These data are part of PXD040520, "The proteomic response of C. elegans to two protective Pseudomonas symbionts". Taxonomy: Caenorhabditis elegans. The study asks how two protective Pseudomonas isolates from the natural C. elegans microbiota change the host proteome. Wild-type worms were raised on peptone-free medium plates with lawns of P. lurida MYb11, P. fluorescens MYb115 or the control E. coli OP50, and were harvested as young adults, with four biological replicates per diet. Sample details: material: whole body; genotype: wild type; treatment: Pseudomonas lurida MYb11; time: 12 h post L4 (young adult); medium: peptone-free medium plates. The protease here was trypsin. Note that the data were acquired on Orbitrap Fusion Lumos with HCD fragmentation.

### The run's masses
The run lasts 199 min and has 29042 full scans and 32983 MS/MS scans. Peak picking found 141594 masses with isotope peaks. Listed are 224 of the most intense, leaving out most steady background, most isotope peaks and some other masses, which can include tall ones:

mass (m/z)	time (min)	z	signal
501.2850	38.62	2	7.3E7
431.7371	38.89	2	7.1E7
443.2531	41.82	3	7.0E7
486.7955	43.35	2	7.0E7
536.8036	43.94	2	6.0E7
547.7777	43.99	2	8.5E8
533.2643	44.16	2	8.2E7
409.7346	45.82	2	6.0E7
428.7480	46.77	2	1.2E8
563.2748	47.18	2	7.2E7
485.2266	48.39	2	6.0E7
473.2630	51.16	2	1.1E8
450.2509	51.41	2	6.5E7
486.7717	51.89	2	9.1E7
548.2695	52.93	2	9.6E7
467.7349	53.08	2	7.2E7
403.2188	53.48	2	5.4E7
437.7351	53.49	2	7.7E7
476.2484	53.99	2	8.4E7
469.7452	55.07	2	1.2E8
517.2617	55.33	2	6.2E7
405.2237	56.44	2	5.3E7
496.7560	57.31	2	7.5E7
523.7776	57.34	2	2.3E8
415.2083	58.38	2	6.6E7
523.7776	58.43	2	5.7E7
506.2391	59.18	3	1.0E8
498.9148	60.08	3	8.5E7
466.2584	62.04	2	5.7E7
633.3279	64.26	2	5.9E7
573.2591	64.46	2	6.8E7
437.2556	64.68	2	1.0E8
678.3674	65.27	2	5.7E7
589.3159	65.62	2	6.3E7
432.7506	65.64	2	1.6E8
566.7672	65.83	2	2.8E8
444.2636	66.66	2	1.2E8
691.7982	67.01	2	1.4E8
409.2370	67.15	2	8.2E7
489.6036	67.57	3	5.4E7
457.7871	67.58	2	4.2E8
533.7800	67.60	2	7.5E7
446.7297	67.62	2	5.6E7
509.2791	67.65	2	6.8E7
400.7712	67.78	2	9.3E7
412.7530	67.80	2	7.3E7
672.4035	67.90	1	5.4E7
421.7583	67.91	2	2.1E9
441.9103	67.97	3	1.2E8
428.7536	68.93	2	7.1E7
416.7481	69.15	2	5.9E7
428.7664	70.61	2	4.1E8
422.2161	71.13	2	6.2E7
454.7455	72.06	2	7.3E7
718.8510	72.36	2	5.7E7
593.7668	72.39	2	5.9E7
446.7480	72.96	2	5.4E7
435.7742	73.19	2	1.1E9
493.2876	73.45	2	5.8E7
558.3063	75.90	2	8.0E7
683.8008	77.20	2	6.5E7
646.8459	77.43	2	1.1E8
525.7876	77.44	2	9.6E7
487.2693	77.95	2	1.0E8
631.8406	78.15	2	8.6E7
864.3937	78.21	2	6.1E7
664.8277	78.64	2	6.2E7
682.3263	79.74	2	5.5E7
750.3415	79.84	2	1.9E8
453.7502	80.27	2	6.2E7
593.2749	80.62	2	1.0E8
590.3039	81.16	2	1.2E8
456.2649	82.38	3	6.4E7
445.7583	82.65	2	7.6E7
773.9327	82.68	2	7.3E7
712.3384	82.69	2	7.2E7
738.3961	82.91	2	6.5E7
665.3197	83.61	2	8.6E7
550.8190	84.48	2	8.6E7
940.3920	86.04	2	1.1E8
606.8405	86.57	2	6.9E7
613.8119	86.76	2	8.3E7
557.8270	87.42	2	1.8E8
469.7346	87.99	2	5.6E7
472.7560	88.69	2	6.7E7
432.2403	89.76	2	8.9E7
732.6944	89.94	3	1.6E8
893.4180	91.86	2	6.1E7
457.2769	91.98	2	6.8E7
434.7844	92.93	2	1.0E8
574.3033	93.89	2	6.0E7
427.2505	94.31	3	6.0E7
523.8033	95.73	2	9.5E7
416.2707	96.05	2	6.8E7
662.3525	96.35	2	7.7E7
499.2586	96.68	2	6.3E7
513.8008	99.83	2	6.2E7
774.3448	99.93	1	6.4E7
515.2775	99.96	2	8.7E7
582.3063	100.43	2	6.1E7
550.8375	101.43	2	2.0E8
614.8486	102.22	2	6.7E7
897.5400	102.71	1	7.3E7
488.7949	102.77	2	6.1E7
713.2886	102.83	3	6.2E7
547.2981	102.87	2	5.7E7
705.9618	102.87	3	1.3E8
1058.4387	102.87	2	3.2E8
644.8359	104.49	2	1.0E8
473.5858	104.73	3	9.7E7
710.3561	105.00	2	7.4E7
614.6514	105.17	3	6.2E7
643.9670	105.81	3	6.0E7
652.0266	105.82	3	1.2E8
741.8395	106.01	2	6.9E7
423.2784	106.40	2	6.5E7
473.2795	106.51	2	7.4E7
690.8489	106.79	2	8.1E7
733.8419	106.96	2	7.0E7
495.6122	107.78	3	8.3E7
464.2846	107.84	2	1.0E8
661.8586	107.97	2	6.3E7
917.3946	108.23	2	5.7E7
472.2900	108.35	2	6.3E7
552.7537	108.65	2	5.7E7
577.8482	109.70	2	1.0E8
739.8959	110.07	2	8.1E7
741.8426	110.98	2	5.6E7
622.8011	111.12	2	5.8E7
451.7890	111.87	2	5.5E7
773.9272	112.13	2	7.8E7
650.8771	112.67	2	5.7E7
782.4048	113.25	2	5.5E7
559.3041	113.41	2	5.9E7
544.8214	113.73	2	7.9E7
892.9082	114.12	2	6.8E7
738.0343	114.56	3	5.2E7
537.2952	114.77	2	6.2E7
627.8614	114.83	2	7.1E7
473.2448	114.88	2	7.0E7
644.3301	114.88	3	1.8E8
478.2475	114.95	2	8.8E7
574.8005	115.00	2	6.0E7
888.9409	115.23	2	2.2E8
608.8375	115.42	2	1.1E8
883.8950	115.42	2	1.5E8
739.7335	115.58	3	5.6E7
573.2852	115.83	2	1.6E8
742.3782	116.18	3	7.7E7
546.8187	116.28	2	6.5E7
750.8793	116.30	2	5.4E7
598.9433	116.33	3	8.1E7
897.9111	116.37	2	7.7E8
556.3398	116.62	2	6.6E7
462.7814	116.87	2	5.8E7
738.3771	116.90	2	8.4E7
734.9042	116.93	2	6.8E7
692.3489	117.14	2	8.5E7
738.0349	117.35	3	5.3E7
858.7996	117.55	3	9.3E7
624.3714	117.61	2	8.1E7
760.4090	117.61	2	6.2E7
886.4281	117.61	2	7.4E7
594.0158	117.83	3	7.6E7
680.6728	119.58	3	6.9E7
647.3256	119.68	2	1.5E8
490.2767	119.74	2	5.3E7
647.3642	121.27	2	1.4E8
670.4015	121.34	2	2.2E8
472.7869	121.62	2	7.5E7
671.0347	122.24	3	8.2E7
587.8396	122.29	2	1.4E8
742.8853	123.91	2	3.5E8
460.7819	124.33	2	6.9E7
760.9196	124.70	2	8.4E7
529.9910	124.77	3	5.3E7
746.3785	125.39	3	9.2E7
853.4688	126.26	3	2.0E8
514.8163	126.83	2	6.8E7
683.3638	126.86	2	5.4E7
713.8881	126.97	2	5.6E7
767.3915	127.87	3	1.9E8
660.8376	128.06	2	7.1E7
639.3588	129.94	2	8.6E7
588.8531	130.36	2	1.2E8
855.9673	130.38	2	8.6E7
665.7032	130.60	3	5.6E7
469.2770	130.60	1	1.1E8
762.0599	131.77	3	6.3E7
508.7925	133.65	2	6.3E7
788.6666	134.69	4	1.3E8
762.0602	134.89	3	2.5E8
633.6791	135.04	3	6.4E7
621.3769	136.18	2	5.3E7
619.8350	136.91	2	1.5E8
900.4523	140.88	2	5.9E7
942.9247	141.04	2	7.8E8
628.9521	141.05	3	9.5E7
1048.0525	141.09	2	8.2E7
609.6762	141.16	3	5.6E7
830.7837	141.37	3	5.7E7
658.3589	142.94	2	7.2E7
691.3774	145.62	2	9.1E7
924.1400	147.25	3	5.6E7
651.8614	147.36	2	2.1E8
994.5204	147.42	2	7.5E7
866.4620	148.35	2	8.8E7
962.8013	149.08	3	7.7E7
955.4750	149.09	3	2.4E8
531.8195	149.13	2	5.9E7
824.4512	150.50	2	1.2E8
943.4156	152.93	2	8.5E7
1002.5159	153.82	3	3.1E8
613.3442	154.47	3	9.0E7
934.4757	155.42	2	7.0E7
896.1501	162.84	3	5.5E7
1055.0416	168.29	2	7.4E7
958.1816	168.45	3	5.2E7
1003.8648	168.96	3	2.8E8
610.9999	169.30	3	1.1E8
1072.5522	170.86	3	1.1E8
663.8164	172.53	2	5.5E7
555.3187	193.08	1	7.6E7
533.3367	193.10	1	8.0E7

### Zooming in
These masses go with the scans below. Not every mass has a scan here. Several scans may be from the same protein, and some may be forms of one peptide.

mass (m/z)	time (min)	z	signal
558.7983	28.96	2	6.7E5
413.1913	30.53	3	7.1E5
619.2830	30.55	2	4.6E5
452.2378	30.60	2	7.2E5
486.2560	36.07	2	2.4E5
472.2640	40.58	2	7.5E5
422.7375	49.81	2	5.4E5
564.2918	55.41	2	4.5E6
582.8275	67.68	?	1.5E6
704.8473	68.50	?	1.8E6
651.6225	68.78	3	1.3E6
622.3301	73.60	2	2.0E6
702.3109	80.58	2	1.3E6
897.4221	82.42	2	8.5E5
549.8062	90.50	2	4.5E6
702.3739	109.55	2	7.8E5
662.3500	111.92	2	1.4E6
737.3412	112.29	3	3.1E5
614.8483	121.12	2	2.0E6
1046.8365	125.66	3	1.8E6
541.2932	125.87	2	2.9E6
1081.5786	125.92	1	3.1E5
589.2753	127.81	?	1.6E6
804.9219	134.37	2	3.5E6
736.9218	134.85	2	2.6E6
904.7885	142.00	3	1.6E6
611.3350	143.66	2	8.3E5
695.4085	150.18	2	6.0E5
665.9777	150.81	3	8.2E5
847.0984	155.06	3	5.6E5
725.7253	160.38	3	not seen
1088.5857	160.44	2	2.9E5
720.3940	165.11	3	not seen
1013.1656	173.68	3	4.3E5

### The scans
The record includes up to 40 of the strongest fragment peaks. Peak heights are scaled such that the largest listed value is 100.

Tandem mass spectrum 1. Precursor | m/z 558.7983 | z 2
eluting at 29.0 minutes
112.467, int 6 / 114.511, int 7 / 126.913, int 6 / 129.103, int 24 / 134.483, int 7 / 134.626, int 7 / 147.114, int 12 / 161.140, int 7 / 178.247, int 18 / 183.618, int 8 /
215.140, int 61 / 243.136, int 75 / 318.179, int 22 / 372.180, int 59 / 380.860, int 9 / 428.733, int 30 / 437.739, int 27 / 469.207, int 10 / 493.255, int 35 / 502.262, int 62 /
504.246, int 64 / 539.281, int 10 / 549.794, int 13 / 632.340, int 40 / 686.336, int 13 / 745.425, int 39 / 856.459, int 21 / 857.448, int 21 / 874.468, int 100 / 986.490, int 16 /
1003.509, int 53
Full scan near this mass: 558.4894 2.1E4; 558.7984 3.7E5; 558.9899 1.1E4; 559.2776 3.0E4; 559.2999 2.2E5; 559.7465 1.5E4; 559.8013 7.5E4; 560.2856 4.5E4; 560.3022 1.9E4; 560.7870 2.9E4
Suggested sequence: IEELKGEGNK
Certainty: 99%
From: Co-chaperone protein daf-41 (daf-41, Q23280)
Peak assignments: y1+ (147.114); y3+ (318.179); y5+ (504.246); y6+ (632.340); y7+ (745.425); y8+ (874.468); y8++ (437.739); y9+ (1003.509); y9++ (502.262); b2+ (243.136); b3+ (372.180); y1-H2O+ (129.103); y8-H2O+ (856.459); y8-NH3+ (857.448); y8-H2O++ (428.733); y9-NH3+ (986.490); y9-H2O++ (493.255); a2+ (215.140); parent-H2O++ (549.794)

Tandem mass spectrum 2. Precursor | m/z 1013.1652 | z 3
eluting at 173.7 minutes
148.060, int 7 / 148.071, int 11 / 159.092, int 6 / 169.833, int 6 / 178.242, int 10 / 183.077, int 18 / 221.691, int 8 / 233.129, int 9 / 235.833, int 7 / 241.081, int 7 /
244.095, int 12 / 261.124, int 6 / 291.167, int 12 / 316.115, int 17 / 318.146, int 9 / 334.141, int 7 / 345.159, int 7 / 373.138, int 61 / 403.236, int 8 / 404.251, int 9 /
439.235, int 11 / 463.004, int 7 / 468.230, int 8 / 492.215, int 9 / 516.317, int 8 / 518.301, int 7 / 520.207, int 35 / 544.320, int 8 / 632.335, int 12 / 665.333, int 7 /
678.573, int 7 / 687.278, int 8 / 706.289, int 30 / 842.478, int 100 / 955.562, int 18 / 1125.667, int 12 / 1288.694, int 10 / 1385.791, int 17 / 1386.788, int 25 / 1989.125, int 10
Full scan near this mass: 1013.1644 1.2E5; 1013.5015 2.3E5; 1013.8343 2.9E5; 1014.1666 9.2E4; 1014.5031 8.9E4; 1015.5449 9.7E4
Suggested sequence: (+42.01)-SADGFWLFEGLEEEPYGLLPLNNLSGK
Certainty: 90%
From: START domain-containing protein (C29F5.1, Q18310)
Peak assignments: y3+ (291.167); y4+ (404.251); y5+ (518.301); y6+ (632.335); y8+ (842.478); y9+ (955.562); y11+ (1125.667); y13+ (1385.791); b3+ (316.115); b4+ (373.138); b5+ (520.207); b6+ (706.289); b2-H2O+ (183.077); internal-PY-CO (233.129); internal-ADG (244.095); internal-PY (261.124); internal-PYG (318.146); internal-FEG (334.141); internal-PLNN (439.235); internal-PYGLL (544.320); W immonium (159.092); y13+ isotope (1386.788)

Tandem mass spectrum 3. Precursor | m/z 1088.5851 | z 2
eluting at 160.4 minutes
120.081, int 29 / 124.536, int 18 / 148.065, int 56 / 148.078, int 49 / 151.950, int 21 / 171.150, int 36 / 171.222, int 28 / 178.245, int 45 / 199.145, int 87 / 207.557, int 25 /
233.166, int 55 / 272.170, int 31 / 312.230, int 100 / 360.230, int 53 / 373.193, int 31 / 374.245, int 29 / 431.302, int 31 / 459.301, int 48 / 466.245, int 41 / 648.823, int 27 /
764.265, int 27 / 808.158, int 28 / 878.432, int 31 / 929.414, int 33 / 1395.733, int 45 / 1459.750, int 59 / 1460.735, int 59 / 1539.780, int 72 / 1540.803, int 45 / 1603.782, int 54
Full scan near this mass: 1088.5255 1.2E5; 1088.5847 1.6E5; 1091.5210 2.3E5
Suggested sequence: VVLFIGSPLEEIEM(+15.99)NELVK picked at isotope +1
Certainty: 90%
From: 26S proteasome non-ATPase regulatory subunit 4 (rpn-10, O61742)
Peak assignments: y7+ (878.432); y12+ (1459.750); y14+ (1603.782); b2+ (199.145); b3+ (312.230); b4+ (459.301); a2+ (171.150); a4+ (431.302); internal-VLF (360.230); internal-LFI (374.245); F immonium (120.081)

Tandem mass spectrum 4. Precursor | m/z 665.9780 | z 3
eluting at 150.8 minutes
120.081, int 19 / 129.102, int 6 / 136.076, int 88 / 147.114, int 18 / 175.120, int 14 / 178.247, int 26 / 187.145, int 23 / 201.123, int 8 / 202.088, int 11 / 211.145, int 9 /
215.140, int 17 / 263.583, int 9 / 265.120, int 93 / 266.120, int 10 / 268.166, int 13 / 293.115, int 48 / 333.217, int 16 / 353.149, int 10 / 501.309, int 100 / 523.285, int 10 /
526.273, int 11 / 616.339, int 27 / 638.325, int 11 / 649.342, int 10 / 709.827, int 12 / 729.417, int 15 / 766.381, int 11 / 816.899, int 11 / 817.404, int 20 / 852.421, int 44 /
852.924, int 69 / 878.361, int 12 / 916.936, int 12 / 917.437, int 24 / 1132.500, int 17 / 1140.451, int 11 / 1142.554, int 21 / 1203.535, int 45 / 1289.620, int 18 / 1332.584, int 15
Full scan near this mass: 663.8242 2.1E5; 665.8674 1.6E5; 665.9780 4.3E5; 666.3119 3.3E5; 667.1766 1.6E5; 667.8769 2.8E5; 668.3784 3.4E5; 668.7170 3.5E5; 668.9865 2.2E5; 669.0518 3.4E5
Suggested sequence: YEATLEFFDEIDPASVK plus a sodium ion in place of a proton (+21.982 Da), site not determined
Certainty: 90%
From: Co-chaperone protein daf-41 (daf-41, Q23280)
Peak assignments: y1+ (147.114); y3+ (333.217); y5+ (501.309); y6+ (616.339); y7+ (729.417); y10+ (1142.554); y11+ (1289.620); y12++ (709.827); y13++ (766.381); y14++ (816.899); y15++ (852.421); y16++ (916.936); b2+ (293.115); y1-H2O+ (129.102); a2+ (265.120); internal-TL-CO (187.145); internal-TL (215.140); F immonium (120.081); Y immonium (136.076); y14++ isotope (817.404); y15++ isotope (852.924); y16++ isotope (917.437)

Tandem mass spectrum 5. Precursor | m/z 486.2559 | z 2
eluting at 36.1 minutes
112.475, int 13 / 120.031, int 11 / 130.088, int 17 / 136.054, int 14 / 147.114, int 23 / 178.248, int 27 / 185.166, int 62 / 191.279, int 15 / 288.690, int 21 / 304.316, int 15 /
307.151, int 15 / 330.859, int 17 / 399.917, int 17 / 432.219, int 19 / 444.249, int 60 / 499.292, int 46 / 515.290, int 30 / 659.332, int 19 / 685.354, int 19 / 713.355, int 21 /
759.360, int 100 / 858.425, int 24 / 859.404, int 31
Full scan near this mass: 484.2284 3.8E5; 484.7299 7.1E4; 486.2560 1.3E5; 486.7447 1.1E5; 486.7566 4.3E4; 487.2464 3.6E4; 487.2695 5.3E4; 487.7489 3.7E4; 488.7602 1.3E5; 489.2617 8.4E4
Suggested sequence: IVDEAPAEK
Certainty: 99%
From: SUI1 domain-containing protein (eif-2d, Q18186)
Peak assignments: y1+ (147.114); y4+ (444.249); y5+ (515.290); y7+ (759.360); y8+ (858.425); y1-NH3+ (130.088); a2+ (185.166)

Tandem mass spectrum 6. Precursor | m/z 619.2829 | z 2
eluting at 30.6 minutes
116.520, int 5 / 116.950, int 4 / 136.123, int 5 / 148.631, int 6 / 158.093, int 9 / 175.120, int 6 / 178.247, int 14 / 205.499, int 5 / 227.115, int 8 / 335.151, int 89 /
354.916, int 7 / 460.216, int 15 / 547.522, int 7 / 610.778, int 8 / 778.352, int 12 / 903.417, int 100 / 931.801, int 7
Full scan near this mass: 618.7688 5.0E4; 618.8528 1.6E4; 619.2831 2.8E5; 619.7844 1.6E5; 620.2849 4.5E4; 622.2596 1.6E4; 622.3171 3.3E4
Suggested sequence: SRTDNLTDC(+57.02)R
Certainty: 90%
From: Actin-depolymerizing factor 1, isoforms a/b (F53E2.2, Q07750)
Peak assignments: y1+ (175.120); y2+ (335.151); y6+ (778.352); b4+ (460.216); b8+ (903.417); y1-NH3+ (158.093); b2-NH3+ (227.115)

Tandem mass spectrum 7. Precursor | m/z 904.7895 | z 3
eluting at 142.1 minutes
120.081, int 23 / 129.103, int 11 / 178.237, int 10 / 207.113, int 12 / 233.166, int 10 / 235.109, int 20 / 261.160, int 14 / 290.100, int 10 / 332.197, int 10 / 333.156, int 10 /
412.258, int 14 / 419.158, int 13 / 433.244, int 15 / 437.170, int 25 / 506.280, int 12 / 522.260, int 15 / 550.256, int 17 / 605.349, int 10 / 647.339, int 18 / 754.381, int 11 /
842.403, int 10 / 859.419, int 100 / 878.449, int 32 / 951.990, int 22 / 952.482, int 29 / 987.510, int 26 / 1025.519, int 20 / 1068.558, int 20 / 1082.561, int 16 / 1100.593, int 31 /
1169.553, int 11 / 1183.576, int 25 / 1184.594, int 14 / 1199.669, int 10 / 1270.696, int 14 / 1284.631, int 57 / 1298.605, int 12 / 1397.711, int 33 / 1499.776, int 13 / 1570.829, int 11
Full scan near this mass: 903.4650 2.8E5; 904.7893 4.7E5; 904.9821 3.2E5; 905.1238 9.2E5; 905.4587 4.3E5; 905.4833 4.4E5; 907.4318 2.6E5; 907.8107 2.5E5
Suggested sequence: FSSDILFFGQANDAVLKPDVDTNAK
Certainty: 99%
From: VWFA domain-containing protein (CELE_T19D12.4, O76836)
Peak assignments: y3+ (332.197); y4+ (433.244); y6+ (647.339); y8+ (859.419); y9+ (987.510); y10+ (1100.593); y11+ (1199.669); y12+ (1270.696); y14+ (1499.776); y15+ (1570.829); y17++ (878.449); y18++ (951.990); y19++ (1025.519); b2+ (235.109); b4+ (437.170); b5+ (550.256); y1-H2O+ (129.103); y8-NH3+ (842.403); b4-H2O+ (419.158); a2+ (207.113); a5+ (522.260); internal-LF-CO (233.166); internal-LF (261.160); internal-SSD (290.100); internal-FGQ (333.156); F immonium (120.081)

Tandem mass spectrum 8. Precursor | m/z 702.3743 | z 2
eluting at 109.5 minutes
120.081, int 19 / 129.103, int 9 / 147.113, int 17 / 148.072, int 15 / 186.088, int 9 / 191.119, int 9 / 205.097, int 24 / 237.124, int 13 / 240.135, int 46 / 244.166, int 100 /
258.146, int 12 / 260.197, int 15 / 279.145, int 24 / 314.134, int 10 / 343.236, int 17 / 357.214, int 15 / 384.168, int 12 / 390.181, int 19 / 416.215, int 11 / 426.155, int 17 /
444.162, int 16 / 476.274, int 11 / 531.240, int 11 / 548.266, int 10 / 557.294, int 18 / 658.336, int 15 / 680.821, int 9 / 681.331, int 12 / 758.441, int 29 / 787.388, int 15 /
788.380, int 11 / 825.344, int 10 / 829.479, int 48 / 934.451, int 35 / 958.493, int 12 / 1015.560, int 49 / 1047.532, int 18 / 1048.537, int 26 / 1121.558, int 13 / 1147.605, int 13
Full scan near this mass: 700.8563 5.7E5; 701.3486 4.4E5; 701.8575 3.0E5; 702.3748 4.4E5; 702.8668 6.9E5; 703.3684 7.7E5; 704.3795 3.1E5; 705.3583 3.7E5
Suggested sequence: ASVVIFETPDTPK
Certainty: 99%
From: K+/Cl-Cotransporter (kcc-1, S6FWN4)
Peak assignments: y1+ (147.113); y2+ (244.166); y5+ (557.294); y6+ (658.336); y7+ (787.388); y8+ (934.451); y9+ (1047.532); b3+ (258.146); b4+ (357.214); y1-H2O+ (129.103); b3-H2O+ (240.135); internal-TPD (314.134); F immonium (120.081)
Another precursor seems to contribute: FGGQWASTNIVPK (2+, m/z 702.87): b2+ (205.097); y3+ (343.236); b4+ (390.181); y7+ (758.441); y8+ (829.479); y9+ (1015.560)

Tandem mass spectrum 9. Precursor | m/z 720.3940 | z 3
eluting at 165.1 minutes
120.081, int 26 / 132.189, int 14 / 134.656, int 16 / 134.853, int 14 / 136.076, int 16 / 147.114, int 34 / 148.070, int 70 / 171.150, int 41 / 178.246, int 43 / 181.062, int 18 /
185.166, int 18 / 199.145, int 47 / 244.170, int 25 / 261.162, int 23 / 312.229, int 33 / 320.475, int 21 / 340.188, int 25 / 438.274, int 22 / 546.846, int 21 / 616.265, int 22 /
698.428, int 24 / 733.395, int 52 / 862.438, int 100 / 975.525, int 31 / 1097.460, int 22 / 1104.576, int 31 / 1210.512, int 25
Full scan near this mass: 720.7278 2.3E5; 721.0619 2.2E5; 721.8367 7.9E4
Suggested sequence: VVLFIGSPLEEIEMNELVK
Certainty: 90%
From: 26S proteasome non-ATPase regulatory subunit 4 (rpn-10, O61742)
Peak assignments: y1+ (147.114); y6+ (733.395); y7+ (862.438); y8+ (975.525); y9+ (1104.576); b2+ (199.145); b3+ (312.229); b7-H2O+ (698.428); a2+ (171.150); internal-LF (261.162); internal-PLE (340.188); F immonium (120.081)

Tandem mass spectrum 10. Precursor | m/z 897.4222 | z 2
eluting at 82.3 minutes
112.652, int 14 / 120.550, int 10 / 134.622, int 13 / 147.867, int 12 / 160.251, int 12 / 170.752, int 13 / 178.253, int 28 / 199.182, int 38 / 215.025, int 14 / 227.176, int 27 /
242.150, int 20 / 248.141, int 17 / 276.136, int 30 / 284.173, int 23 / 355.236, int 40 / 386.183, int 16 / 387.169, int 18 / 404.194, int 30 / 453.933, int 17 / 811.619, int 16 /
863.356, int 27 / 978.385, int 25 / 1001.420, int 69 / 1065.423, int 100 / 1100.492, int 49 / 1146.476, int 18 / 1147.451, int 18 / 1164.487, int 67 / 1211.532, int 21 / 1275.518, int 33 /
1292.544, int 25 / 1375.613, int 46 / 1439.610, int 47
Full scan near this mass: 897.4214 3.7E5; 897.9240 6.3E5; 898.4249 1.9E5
Suggested sequence: ILQFQVSDESEM(+15.99)SHK
Certainty: 99%
From: Actin-depolymerizing factor 1, isoforms a/b (F53E2.2, Q07750)
Peak assignments: y2+ (284.173); y7+ (863.356); y8+ (978.385); y9+ (1065.423); y10+ (1164.487); y11+ (1292.544); y12+ (1439.610); b2+ (227.176); b3+ (355.236); y9-CH4SO+ (1001.420); y10-CH4SO+ (1100.492); y10-H2O+ (1146.476); y10-NH3+ (1147.451); y11-NH3+ (1275.518); y12-CH4SO+ (1375.613); a2+ (199.182); internal-LQ (242.150); internal-QF-CO (248.141); internal-QF (276.136); internal-QFQ (404.194)

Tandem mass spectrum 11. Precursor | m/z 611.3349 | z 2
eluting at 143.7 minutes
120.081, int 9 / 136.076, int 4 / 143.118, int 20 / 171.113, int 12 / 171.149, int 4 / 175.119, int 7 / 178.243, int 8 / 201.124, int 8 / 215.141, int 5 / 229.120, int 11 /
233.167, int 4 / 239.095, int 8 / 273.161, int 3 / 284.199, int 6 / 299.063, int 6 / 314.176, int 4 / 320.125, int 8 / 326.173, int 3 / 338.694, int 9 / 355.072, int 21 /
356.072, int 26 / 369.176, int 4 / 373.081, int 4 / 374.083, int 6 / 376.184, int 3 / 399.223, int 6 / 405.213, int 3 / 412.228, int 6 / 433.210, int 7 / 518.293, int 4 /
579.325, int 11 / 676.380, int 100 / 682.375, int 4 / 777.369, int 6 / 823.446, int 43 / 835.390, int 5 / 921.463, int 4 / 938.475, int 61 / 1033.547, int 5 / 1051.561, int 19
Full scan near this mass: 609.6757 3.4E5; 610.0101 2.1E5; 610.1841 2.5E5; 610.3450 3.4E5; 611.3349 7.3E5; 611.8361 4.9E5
Suggested sequence: GIIDFPSAVFR
Certainty: 99%
From: K+/Cl-Cotransporter (kcc-1, S6FWN4)
Peak assignments: y1+ (175.119); y5+ (579.325); y6+ (676.380); y6++ (338.694); y7+ (823.446); y7++ (412.228); y8+ (938.475); y9+ (1051.561); b2+ (171.113); b3+ (284.199); b4+ (399.223); y9-H2O+ (1033.547); a2+ (143.118); internal-ID-CO (201.124); internal-ID (229.120); internal-SAVF (405.213); F immonium (120.081)

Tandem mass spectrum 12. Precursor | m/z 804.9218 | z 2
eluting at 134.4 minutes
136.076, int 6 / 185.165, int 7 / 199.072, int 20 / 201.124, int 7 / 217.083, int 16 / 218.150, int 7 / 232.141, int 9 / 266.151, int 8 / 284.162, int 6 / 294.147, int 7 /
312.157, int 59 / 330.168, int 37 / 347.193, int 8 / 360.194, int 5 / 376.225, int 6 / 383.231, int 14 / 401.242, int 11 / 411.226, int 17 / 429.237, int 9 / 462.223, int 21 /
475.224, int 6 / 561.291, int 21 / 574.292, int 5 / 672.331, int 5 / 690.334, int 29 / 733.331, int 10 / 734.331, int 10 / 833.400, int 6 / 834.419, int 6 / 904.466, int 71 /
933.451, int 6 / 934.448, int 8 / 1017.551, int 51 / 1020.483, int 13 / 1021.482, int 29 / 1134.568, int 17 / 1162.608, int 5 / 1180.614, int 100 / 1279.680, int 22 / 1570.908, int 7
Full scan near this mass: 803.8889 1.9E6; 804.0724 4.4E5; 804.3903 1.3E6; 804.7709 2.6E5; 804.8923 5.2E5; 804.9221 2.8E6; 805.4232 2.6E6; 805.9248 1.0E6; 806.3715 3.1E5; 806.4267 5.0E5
Suggested sequence: ESLVYLTIEVDEAK
Certainty: 99%
From: Co-chaperone protein daf-41 (daf-41, Q23280)
Peak assignments: y2+ (218.150); y3+ (347.193); y4+ (462.223); y5+ (561.291); y6+ (690.334); y8+ (904.466); y9+ (1017.551); y10+ (1180.614); y11+ (1279.680); b2+ (217.083); b3+ (330.168); b4+ (429.237); y2-NH3+ (201.124); y10-H2O+ (1162.608); b2-H2O+ (199.072); b3-H2O+ (312.157); b4-H2O+ (411.226); b5-H2O+ (574.292); a4+ (401.242); internal-LVY (376.225); Y immonium (136.076)

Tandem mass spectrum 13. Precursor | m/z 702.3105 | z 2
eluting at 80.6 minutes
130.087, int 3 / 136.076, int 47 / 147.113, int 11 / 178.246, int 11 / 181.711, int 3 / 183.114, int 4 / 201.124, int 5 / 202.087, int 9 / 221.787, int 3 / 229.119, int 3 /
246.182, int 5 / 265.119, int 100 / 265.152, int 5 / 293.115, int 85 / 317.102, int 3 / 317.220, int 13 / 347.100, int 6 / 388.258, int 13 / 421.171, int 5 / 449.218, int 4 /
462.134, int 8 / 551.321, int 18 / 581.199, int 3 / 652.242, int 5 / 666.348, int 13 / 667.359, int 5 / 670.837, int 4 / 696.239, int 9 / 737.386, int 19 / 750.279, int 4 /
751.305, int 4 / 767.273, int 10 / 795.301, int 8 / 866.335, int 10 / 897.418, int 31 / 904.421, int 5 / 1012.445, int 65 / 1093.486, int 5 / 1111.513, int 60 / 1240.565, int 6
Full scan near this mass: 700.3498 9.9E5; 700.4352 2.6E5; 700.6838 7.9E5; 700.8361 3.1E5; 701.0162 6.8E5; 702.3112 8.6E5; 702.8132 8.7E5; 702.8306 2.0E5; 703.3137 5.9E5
Suggested sequence: YEVDC(+57.02)ADYAAVK
Certainty: 99%
From: START domain-containing protein (C29F5.1, Q18310)
Peak assignments: y1+ (147.113); y2+ (246.182); y3+ (317.220); y4+ (388.258); y5+ (551.321); y6+ (666.348); y7+ (737.386); y8+ (897.418); y9+ (1012.445); y10+ (1111.513); y11+ (1240.565); b2+ (293.115); y1-NH3+ (130.087); a2+ (265.119); internal-EV-CO (201.124); internal-EV (229.119); internal-ADYA (421.171); internal-DC(+57.02)AD (462.134); Y immonium (136.076)

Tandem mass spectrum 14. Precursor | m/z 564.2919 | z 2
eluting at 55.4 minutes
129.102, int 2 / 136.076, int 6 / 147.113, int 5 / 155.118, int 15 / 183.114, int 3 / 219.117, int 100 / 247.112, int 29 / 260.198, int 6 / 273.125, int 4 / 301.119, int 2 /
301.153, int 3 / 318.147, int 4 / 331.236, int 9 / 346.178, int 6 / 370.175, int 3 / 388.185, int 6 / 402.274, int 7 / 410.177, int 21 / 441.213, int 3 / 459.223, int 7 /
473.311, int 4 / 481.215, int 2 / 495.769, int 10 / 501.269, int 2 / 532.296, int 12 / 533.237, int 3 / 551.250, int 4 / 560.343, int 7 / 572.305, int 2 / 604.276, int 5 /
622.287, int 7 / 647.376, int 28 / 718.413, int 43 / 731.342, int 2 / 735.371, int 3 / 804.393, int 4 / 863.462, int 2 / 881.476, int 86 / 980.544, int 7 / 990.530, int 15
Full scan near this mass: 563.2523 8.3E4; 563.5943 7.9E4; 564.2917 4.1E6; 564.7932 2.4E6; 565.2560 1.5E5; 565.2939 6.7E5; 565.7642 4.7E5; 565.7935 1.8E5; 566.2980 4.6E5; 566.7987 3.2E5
Suggested sequence: M(+15.99)VYASSAAAIK
Certainty: 99%
From: Actin-depolymerizing factor 1, isoforms a/b (F53E2.2, Q07750)
Peak assignments: y1+ (147.113); y2+ (260.198); y3+ (331.236); y4+ (402.274); y5+ (473.311); y6+ (560.343); y7+ (647.376); y8+ (718.413); y9+ (881.476); y10+ (980.544); b2+ (247.112); b3+ (410.177); b4+ (481.215); y1-H2O+ (129.102); y9-H2O+ (863.462); b2-CH4SO+ (183.114); b3-CH4SO+ (346.178); b9-CH4SO+ (804.393); a2+ (219.117); parent-CH4SO++ (532.296); internal-SAAA (301.153); Y immonium (136.076)

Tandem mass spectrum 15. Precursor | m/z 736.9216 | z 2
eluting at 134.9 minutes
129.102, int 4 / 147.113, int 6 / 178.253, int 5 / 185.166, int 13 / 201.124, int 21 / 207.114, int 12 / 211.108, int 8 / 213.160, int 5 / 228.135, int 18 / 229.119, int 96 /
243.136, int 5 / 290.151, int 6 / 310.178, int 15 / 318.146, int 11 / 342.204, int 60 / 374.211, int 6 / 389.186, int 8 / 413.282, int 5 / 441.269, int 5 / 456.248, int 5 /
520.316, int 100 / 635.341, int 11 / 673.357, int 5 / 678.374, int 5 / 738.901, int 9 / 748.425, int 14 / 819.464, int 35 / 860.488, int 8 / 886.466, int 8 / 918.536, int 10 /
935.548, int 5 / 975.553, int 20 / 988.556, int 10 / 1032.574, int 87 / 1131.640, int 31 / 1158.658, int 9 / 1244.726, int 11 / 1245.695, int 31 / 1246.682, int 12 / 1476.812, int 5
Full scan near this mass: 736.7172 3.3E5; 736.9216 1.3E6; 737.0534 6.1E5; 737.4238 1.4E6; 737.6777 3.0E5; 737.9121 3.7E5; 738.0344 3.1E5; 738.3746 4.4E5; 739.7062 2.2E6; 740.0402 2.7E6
Suggested sequence: VELVGGVALDPLYK
Certainty: 99%
From: Single-stranded DNA-binding protein, mitochondrial (mtss-1, P34496)
Peak assignments: y1+ (147.113); y2+ (310.178); y4+ (520.316); y5+ (635.341); y6+ (748.425); y7+ (819.464); y8+ (918.536); y9+ (975.553); y10+ (1032.574); y11+ (1131.640); y12+ (1244.726); b2+ (229.119); b3+ (342.204); b4+ (441.269); y1-H2O+ (129.102); b2-H2O+ (211.108); a2+ (201.124); internal-LV-CO (185.166); internal-LV (213.160); internal-EL (243.136); internal-PLY (374.211)
Another precursor seems to contribute: VQSGIQMLQEIVK (2+, m/z 736.91): b2+ (228.135); y7+ (860.488); y8+ (988.556); y10+ (1158.658); y11+ (1245.695)

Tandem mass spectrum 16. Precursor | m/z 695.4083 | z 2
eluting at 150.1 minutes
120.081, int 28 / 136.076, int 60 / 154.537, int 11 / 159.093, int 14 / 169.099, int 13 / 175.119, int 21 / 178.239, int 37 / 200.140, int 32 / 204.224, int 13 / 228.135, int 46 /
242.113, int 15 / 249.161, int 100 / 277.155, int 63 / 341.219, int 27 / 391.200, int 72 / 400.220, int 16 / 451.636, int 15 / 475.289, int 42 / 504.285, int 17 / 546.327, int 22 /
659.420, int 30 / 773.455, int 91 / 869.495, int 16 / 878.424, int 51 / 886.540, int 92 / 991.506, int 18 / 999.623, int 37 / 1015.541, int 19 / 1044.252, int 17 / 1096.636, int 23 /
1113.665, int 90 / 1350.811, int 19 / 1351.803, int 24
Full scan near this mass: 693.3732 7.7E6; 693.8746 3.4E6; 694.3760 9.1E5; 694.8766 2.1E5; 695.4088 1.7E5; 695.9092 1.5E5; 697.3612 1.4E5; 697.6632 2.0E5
Suggested sequence: YLNLLNLASQLK
Certainty: 99%
From: K+/Cl-Cotransporter (kcc-1, S6FWN4)
Peak assignments: y4+ (475.289); y5+ (546.327); y7+ (773.455); y8+ (886.540); y9+ (999.623); y10+ (1113.665); b2+ (277.155); b3+ (391.200); b4+ (504.285); y10-NH3+ (1096.636); a2+ (249.161); internal-LN-CO (200.140); internal-LN (228.135); internal-LNL (341.219); internal-LASQ (400.220); Y immonium (136.076)

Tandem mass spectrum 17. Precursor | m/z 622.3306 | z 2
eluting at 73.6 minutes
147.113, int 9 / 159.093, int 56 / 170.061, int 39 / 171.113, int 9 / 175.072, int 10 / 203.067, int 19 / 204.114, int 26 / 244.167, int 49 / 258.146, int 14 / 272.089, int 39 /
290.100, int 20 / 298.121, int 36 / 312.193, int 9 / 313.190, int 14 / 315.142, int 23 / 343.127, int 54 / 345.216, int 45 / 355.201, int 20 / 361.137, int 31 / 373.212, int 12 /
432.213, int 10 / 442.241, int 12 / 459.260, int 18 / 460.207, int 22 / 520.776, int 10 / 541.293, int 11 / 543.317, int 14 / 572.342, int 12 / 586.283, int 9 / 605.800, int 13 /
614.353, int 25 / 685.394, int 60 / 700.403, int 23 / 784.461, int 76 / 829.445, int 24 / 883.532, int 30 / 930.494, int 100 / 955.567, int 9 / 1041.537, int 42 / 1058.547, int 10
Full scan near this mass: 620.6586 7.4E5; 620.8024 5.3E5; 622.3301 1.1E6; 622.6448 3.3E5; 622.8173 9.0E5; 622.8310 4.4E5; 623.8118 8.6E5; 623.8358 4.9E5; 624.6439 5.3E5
Suggested sequence: SDSAVVAAAVEPK
Certainty: 99%
From: Histone 24 (his-24, P10771)
Peak assignments: y1+ (147.113); y2+ (244.167); y3+ (373.212); y5+ (543.317); y6+ (614.353); y7+ (685.394); y8+ (784.461); y9+ (883.532); b2+ (203.067); b3+ (290.100); b4+ (361.137); b5+ (460.207); y3-H2O+ (355.201); b3-H2O+ (272.089); b4-H2O+ (343.127); a2+ (175.072); a5+ (432.213); internal-AV (171.113); internal-SAV (258.146); internal-VAAA (313.190)
Another precursor seems to contribute: WQTEGALNPTK (2+, m/z 622.82): y3+ (345.216); y4+ (459.260); y5+ (572.342); y7+ (700.403); y8+ (829.445); y9+ (930.494); y10+ (1058.547)

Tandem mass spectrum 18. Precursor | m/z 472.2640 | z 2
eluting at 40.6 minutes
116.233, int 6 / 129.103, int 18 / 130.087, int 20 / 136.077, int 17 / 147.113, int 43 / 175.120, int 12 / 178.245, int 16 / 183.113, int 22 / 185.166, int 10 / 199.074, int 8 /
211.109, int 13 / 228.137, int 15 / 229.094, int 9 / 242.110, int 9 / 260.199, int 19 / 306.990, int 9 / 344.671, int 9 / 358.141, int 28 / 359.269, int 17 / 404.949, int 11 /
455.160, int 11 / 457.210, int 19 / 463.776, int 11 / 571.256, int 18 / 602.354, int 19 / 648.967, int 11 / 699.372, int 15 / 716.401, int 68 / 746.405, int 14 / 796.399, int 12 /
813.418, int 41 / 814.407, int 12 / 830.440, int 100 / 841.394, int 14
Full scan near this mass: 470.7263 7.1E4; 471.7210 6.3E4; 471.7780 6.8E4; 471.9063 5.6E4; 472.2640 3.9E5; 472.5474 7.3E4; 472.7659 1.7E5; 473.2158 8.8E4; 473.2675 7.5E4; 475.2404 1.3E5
Suggested sequence: LNNNEVIK
Certainty: 99%
From: peptidylprolyl isomerase (fkb-5, Q95Q60)
Peak assignments: y1+ (147.113); y2+ (260.199); y3+ (359.269); y5+ (602.354); y6+ (716.401); y7+ (830.440); b2+ (228.137); y1-H2O+ (129.103); y1-NH3+ (130.087); y6-NH3+ (699.372); y7-NH3+ (813.418); b2-NH3+ (211.109); internal-NN (229.094); internal-NNE (358.141); internal-NNEV (457.210)

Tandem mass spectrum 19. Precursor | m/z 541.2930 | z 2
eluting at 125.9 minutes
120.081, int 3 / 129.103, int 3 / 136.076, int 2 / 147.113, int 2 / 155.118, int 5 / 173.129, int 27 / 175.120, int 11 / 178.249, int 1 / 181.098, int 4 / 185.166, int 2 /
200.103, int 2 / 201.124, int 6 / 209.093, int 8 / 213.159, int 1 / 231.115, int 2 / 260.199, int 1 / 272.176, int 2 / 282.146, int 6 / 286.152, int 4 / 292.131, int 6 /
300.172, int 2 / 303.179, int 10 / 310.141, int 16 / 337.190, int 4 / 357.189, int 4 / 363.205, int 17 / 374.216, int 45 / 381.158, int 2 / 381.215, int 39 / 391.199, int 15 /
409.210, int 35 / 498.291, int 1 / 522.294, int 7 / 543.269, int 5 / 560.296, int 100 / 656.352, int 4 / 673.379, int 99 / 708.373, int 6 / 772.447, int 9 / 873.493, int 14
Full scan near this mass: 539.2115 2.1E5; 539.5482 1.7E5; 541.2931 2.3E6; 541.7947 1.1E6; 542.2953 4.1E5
Suggested sequence: (-17.03)-QPTVLWAQR
Certainty: 99%
From: Co-chaperone protein daf-41 (daf-41, Q23280)
Peak assignments: y1+ (175.120); y2+ (303.179); y3+ (374.216); y4+ (560.296); y5+ (673.379); y5++ (337.190); y6+ (772.447); y7+ (873.493); b2+ (209.093); b3+ (310.141); b4+ (409.210); b5+ (522.294); b6+ (708.373); y2-NH3+ (286.152); y3-NH3+ (357.189); y4-NH3+ (543.269); y5-NH3+ (656.352); b3-H2O+ (292.131); b4-H2O+ (391.199); a2+ (181.098); a3+ (282.146); a4+ (381.215); internal-TV-CO (173.129); internal-VL-CO (185.166); internal-AQ (200.103); internal-TV (201.124); internal-VL (213.159); internal-LW-CO (272.176); internal-LW (300.172)

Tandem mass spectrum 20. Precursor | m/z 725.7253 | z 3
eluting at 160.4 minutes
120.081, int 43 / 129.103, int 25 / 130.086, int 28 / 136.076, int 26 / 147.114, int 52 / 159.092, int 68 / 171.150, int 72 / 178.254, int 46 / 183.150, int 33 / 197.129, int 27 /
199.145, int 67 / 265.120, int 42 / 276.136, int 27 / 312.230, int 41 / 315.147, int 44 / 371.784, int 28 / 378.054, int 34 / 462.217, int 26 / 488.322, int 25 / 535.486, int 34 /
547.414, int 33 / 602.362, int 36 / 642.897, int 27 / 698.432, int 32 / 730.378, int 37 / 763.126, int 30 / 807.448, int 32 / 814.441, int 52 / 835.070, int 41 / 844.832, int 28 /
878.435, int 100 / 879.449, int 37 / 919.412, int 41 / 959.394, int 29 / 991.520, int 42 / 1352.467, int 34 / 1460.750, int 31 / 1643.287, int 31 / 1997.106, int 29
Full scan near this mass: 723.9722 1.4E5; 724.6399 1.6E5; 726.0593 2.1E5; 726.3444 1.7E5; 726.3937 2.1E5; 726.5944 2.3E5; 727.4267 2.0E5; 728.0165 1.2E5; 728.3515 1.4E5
Relative to scan 9, this peptide measures about 15.99 Da heavier. Recurring here: scan 9's b2+, b3+ and y1+. Moved by the same mass: that scan's y7+ to 878.435, y8+ to 991.520.
Suggested sequence: VVLFIGSPLEEIEM(+15.99)NELVK
Certainty: 90%
From: 26S proteasome non-ATPase regulatory subunit 4 (rpn-10, O61742)
Peak assignments: y1+ (147.114); y7+ (878.435); y8+ (991.520); y12++ (730.378); b2+ (199.145); b3+ (312.230); y1-H2O+ (129.103); y1-NH3+ (130.086); y7-CH4SO+ (814.441); b7-H2O+ (698.432); a2+ (171.150); F immonium (120.081)

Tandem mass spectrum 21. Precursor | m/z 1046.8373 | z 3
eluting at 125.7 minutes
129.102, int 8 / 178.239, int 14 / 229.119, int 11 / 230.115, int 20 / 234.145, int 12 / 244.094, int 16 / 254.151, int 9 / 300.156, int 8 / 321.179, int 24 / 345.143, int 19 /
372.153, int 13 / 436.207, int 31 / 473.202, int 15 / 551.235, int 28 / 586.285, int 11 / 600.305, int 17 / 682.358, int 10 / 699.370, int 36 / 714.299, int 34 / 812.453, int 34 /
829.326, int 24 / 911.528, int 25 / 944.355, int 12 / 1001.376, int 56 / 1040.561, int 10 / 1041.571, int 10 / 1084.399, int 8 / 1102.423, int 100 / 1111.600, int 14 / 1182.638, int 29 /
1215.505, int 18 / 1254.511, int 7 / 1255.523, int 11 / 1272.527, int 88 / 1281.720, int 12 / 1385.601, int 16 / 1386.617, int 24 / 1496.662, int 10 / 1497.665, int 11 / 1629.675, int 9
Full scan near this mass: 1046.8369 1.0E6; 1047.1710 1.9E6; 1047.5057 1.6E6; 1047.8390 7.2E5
Suggested sequence: IDENKVIVEAAVTQDQLGITGDDYDDSSK
Certainty: 99%
From: Actin-depolymerizing factor 1, isoforms a/b (F53E2.2, Q07750)
Peak assignments: y2+ (234.145); y3+ (321.179); y4+ (436.207); y5+ (551.235); y6+ (714.299); y7+ (829.326); y8+ (944.355); y9+ (1001.376); y10+ (1102.423); y11+ (1215.505); y12+ (1272.527); y13+ (1385.601); b2+ (229.119); b5+ (600.305); b6+ (699.370); b7+ (812.453); b8+ (911.528); b9+ (1040.561); b10+ (1111.600); b11+ (1182.638); b12+ (1281.720); y1-H2O+ (129.102); y10-H2O+ (1084.399); y12-H2O+ (1254.511); y14-NH3+ (1496.662); internal-TQ (230.115); internal-EN (244.094); internal-VEA (300.156); internal-TQD (345.143); internal-QDQ (372.153); internal-TQDQ (473.202); b9+ isotope (1041.571); y12-H2O+ isotope (1255.523); y14-NH3+ isotope (1497.665)

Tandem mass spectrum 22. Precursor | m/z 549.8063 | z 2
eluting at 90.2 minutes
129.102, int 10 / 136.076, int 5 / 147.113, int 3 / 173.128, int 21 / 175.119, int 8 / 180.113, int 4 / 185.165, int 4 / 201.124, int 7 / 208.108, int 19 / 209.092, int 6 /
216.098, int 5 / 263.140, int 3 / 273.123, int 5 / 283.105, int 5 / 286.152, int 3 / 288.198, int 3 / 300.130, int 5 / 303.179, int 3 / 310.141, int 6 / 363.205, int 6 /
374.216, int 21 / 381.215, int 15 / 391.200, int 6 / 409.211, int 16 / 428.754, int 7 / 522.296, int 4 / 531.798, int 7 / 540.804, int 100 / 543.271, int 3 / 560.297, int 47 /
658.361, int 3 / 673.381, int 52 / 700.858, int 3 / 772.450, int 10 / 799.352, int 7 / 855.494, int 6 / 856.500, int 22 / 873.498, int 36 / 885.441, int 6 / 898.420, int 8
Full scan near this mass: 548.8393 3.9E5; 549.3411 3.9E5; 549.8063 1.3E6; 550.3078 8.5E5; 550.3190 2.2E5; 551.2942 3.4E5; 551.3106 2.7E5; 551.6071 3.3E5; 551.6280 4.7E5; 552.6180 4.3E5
Against scan 19, the neutral mass is about 17.03 Da heavier. Recurring here: that scan's y1+, y2+, y3+, y4+, y5+, y6+ and y7+.
Suggested sequence: QPTVLWAQR
Certainty: 99%
From: Co-chaperone protein daf-41 (daf-41, Q23280)
Peak assignments: y1+ (175.119); y2+ (303.179); y3+ (374.216); y4+ (560.297); y5+ (673.381); y6+ (772.450); y7+ (873.498); y2-NH3+ (286.152); y4-NH3+ (543.271); y7-H2O+ (855.494); b2-H2O+ (208.108); b2-NH3+ (209.092); b3-NH3+ (310.141); b4-NH3+ (409.211); b5-NH3+ (522.296); parent-H2O++ (540.804); internal-TV-CO (173.128); internal-TV (201.124)

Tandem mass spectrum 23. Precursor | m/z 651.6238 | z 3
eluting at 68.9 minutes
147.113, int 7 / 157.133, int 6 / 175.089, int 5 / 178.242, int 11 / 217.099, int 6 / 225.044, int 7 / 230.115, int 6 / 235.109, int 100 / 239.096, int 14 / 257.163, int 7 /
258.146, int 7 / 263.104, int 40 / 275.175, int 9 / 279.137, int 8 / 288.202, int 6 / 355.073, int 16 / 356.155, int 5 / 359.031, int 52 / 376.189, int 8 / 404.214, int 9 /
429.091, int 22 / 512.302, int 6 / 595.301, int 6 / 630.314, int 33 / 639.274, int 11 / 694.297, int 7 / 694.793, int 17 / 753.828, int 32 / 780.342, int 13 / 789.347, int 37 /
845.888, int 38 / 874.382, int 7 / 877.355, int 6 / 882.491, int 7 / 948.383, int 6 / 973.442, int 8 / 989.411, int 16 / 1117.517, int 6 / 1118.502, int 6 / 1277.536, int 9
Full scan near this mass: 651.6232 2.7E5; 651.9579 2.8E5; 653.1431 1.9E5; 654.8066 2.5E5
Suggested sequence: DFLATQC(+57.02)KDDEPEEQK
Certainty: 99%
From: START domain-containing protein (C29F5.1, Q18310)
Peak assignments: y1+ (147.113); y2+ (275.175); y3+ (404.214); y5+ (630.314); y7+ (874.382); y8+ (989.411); y9+ (1117.517); y10+ (1277.536); y10++ (639.274); y12++ (753.828); y13++ (789.347); y14++ (845.888); b2+ (263.104); b3+ (376.189); y2-H2O+ (257.163); y2-NH3+ (258.146); y11-H2O++ (694.297); y11-NH3++ (694.793); y13-H2O++ (780.342); a2+ (235.109); internal-TQ (230.115)

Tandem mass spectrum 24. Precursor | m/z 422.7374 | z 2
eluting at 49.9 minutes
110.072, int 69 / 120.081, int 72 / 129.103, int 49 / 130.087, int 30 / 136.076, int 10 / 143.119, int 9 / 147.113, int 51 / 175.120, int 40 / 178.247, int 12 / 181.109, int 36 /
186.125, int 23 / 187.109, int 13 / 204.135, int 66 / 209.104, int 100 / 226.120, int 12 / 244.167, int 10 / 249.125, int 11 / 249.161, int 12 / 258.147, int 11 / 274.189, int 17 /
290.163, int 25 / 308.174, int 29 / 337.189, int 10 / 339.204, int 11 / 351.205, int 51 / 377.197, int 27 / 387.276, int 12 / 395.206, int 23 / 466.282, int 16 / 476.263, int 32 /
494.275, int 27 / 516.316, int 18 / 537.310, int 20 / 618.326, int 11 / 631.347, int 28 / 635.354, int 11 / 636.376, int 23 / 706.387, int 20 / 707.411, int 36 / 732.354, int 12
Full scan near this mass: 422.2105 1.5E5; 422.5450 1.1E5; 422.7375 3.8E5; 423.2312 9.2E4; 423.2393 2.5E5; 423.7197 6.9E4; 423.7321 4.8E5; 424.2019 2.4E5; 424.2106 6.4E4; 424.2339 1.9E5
Suggested sequence: HAVSVFGK
Certainty: 99%
From: Single-stranded DNA-binding protein, mitochondrial (mtss-1, P34496)
Peak assignments: y1+ (147.113); y2+ (204.135); y3+ (351.205); y5+ (537.310); y6+ (636.376); y7+ (707.411); b2+ (209.104); b3+ (308.174); b4+ (395.206); b5+ (494.275); y1-H2O+ (129.103); y1-NH3+ (130.087); y2-H2O+ (186.125); y2-NH3+ (187.109); b3-H2O+ (290.163); b4-H2O+ (377.197); b5-H2O+ (476.263); a2+ (181.109); a5+ (466.282); internal-AVS (258.147); H immonium (110.072); F immonium (120.081)

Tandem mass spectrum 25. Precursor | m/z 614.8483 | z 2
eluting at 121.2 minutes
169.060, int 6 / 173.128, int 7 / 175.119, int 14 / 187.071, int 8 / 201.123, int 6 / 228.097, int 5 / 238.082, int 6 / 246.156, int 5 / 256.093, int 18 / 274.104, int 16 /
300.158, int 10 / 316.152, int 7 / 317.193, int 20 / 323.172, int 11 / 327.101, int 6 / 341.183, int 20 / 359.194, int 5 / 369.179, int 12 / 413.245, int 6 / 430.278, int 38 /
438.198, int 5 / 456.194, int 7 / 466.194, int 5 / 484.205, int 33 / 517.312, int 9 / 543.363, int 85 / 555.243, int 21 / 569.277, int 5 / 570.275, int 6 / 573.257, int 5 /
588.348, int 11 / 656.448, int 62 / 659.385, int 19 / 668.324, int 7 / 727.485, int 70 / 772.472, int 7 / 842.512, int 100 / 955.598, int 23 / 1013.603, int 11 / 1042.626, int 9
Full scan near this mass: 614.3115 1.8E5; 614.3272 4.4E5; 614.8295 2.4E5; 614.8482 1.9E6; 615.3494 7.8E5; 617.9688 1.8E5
Suggested sequence: EGSLDAIIIAAR
Certainty: 99%
From: START domain-containing protein (C29F5.1, Q18310)
Peak assignments: y1+ (175.119); y2+ (246.156); y3+ (317.193); y4+ (430.278); y5+ (543.363); y6+ (656.448); y7+ (727.485); y8+ (842.512); y9+ (955.598); y10+ (1042.626); b2+ (187.071); b3+ (274.104); b6+ (573.257); b2-H2O+ (169.060); b3-H2O+ (256.093); b4-H2O+ (369.179); b5-H2O+ (484.205); b6-H2O+ (555.243); b7-H2O+ (668.324); internal-SL-CO (173.128); internal-SL (201.123); internal-LDA (300.158); internal-SLD (316.152)

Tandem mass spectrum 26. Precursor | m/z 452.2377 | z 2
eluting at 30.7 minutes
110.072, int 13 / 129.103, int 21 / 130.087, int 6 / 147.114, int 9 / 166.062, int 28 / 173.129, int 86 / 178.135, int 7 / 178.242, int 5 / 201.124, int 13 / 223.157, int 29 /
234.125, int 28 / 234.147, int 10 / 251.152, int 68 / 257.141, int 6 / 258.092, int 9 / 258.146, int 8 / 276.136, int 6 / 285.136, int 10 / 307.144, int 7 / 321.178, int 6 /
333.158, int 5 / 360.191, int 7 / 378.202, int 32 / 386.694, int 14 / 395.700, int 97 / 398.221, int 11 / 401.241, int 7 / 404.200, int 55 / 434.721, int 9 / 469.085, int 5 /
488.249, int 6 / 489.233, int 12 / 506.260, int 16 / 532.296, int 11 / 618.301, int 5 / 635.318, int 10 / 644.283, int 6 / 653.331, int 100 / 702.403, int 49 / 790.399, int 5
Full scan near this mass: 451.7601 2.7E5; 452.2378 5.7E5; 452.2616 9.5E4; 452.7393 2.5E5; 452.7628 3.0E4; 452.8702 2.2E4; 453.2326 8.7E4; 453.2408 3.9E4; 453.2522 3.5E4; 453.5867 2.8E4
Suggested sequence: LHFQGSSK
Certainty: 99%
From: Co-chaperone protein daf-41 (daf-41, Q23280)
Peak assignments: y1+ (147.114); y2+ (234.147); y3+ (321.178); y4+ (378.202); y5+ (506.260); y6+ (653.331); y7+ (790.399); y7++ (395.700); b2+ (251.152); b3+ (398.221); y1-H2O+ (129.103); y1-NH3+ (130.087); y4-H2O+ (360.191); y5-H2O+ (488.249); y5-NH3+ (489.233); y6-H2O+ (635.318); y7-H2O++ (386.694); a2+ (223.157); internal-HF-CO (257.141); internal-FQ (276.136); internal-HF (285.136); internal-FQG (333.158); H immonium (110.072)

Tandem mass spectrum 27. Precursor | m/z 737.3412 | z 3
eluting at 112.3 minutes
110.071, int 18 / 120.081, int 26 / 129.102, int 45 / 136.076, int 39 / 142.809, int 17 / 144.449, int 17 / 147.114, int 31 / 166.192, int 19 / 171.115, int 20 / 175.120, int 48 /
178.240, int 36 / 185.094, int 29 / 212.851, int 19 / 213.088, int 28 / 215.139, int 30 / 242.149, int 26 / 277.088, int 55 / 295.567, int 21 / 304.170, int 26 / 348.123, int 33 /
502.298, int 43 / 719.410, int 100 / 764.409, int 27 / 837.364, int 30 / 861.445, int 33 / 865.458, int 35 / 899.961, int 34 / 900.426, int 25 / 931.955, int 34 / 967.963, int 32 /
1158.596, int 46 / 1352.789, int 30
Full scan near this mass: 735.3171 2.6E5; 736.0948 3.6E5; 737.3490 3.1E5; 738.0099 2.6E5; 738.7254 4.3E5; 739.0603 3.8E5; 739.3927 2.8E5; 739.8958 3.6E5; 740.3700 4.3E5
Suggested sequence: M(+15.99)EASDLM(+15.99)EIGHVTFDQNLK
Certainty: 90%
From: START domain-containing protein (C29F5.1, Q18310)
Peak assignments: y1+ (147.114); y4+ (502.298); y6+ (764.409); y7+ (865.458); y10+ (1158.596); y16++ (931.955); b2+ (277.088); b3+ (348.123); y1-H2O+ (129.102); y16-CH4SO++ (899.961); b2-CH4SO+ (213.088); H immonium (110.071); F immonium (120.081)

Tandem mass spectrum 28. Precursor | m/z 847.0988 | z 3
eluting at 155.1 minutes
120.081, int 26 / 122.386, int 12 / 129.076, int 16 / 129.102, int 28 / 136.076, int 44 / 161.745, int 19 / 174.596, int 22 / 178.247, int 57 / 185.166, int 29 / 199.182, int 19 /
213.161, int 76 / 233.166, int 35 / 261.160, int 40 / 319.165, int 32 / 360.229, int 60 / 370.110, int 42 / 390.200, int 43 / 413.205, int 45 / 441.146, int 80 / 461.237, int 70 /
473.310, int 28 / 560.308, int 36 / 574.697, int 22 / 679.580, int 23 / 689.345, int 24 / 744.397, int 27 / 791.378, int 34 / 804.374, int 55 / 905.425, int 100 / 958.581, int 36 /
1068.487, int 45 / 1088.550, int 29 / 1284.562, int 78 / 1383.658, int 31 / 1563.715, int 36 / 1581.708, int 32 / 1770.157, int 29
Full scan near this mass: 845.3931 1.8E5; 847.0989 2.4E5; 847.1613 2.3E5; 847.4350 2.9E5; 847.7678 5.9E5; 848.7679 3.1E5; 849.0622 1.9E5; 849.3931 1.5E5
Suggested sequence: VLFILTDGVPTVDTYTDEVAAGDK
Certainty: 99%
From: VWFA domain-containing protein (CELE_T19D12.4, O76836)
Peak assignments: y3+ (319.165); y4+ (390.200); y5+ (461.237); y6+ (560.308); y7+ (689.345); y8+ (804.374); y9+ (905.425); y10+ (1068.487); y12+ (1284.562); y15+ (1581.708); y15++ (791.378); b2+ (213.161); b3+ (360.229); b4+ (473.310); y1-H2O+ (129.102); y15-H2O+ (1563.715); a2+ (185.166); internal-LF-CO (233.166); internal-LF (261.160); internal-PTVD (413.205); F immonium (120.081); Y immonium (136.076)

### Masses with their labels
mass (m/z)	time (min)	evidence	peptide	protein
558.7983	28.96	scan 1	IEELKGEGNK	daf-41
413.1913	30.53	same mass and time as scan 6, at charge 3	SRTDNLTDC(+57.02)R	F53E2.2
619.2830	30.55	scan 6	SRTDNLTDC(+57.02)R	F53E2.2
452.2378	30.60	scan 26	LHFQGSSK	daf-41
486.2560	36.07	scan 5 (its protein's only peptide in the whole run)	IVDEAPAEK	eif-2d (rests on one peptide)
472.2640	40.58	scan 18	LNNNEVIK	fkb-5
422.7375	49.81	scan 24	HAVSVFGK	mtss-1
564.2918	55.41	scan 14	M(+15.99)VYASSAAAIK	F53E2.2
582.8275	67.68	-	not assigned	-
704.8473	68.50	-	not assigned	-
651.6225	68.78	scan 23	DFLATQC(+57.02)KDDEPEEQK	C29F5.1
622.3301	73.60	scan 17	SDSAVVAAAVEPK	his-24
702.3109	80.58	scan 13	YEVDC(+57.02)ADYAAVK	C29F5.1
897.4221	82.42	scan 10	ILQFQVSDESEM(+15.99)SHK	F53E2.2
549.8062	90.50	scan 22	QPTVLWAQR	daf-41
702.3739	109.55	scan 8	ASVVIFETPDTPK	kcc-1
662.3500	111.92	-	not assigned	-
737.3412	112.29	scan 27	M(+15.99)EASDLM(+15.99)EIGHVTFDQNLK	C29F5.1
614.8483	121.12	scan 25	EGSLDAIIIAAR	C29F5.1
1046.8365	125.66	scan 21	IDENKVIVEAAVTQDQLGITGDDYDDSSK	F53E2.2
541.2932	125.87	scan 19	(-17.03)-QPTVLWAQR	daf-41
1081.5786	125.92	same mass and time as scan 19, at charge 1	(-17.03)-QPTVLWAQR	daf-41
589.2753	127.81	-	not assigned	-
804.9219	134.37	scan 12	ESLVYLTIEVDEAK	daf-41
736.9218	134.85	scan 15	VELVGGVALDPLYK	mtss-1
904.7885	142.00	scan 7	FSSDILFFGQANDAVLKPDVDTNAK	VWFA domain-containing protein (O76836)
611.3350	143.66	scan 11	GIIDFPSAVFR	kcc-1
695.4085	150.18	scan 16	YLNLLNLASQLK	kcc-1
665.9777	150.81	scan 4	YEATLEFFDEIDPASVK plus a sodium ion in place of a proton (+21.982 Da), site not determined	daf-41
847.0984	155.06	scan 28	VLFILTDGVPTVDTYTDEVAAGDK	VWFA domain-containing protein (O76836)
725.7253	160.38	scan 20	VVLFIGSPLEEIEM(+15.99)NELVK	rpn-10
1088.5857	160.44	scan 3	VVLFIGSPLEEIEM(+15.99)NELVK picked at isotope +1	rpn-10
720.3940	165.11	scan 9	VVLFIGSPLEEIEMNELVK	rpn-10
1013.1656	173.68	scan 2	(+42.01)-SADGFWLFEGLEEEPYGLLPLNNLSGK	C29F5.1

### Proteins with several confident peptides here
- Scans 1, 4, 12, 19, 22 and 26: 5 peptides of Co-chaperone protein daf-41 (daf-41, Q23280). These scans cover residues 4-44 and 48-64 of its 175 residues.
- Scans 2, 13, 23, 25 and 27: 5 peptides of START domain-containing protein (C29F5.1, Q18310). These scans cover residues 2-28, 89-100, 155-173, 205-216 and 368-383 of its 383 residues.
- Scans 6, 10, 14 and 21: 4 peptides of Actin-depolymerizing factor 1, isoforms a/b (F53E2.2, Q07750). These scans cover residues 32-60, 72-81, 120-130 and 138-152 of its 212 residues.
- Scans 7 and 28: 2 peptides of VWFA domain-containing protein (CELE_T19D12.4, O76836). These scans cover residues 490-513 and 681-705 of its 1028 residues.
- Scans 8, 11 and 16: 3 peptides of K+/Cl-Cotransporter (kcc-1, S6FWN4). These scans cover residues 65-77, 773-784 and 898-908 of its 1156 residues.
- Scans 15 and 24: 2 peptides of Single-stranded DNA-binding protein, mitochondrial (mtss-1, P34496). These scans cover residues 57-70 and 103-110 of its 170 residues.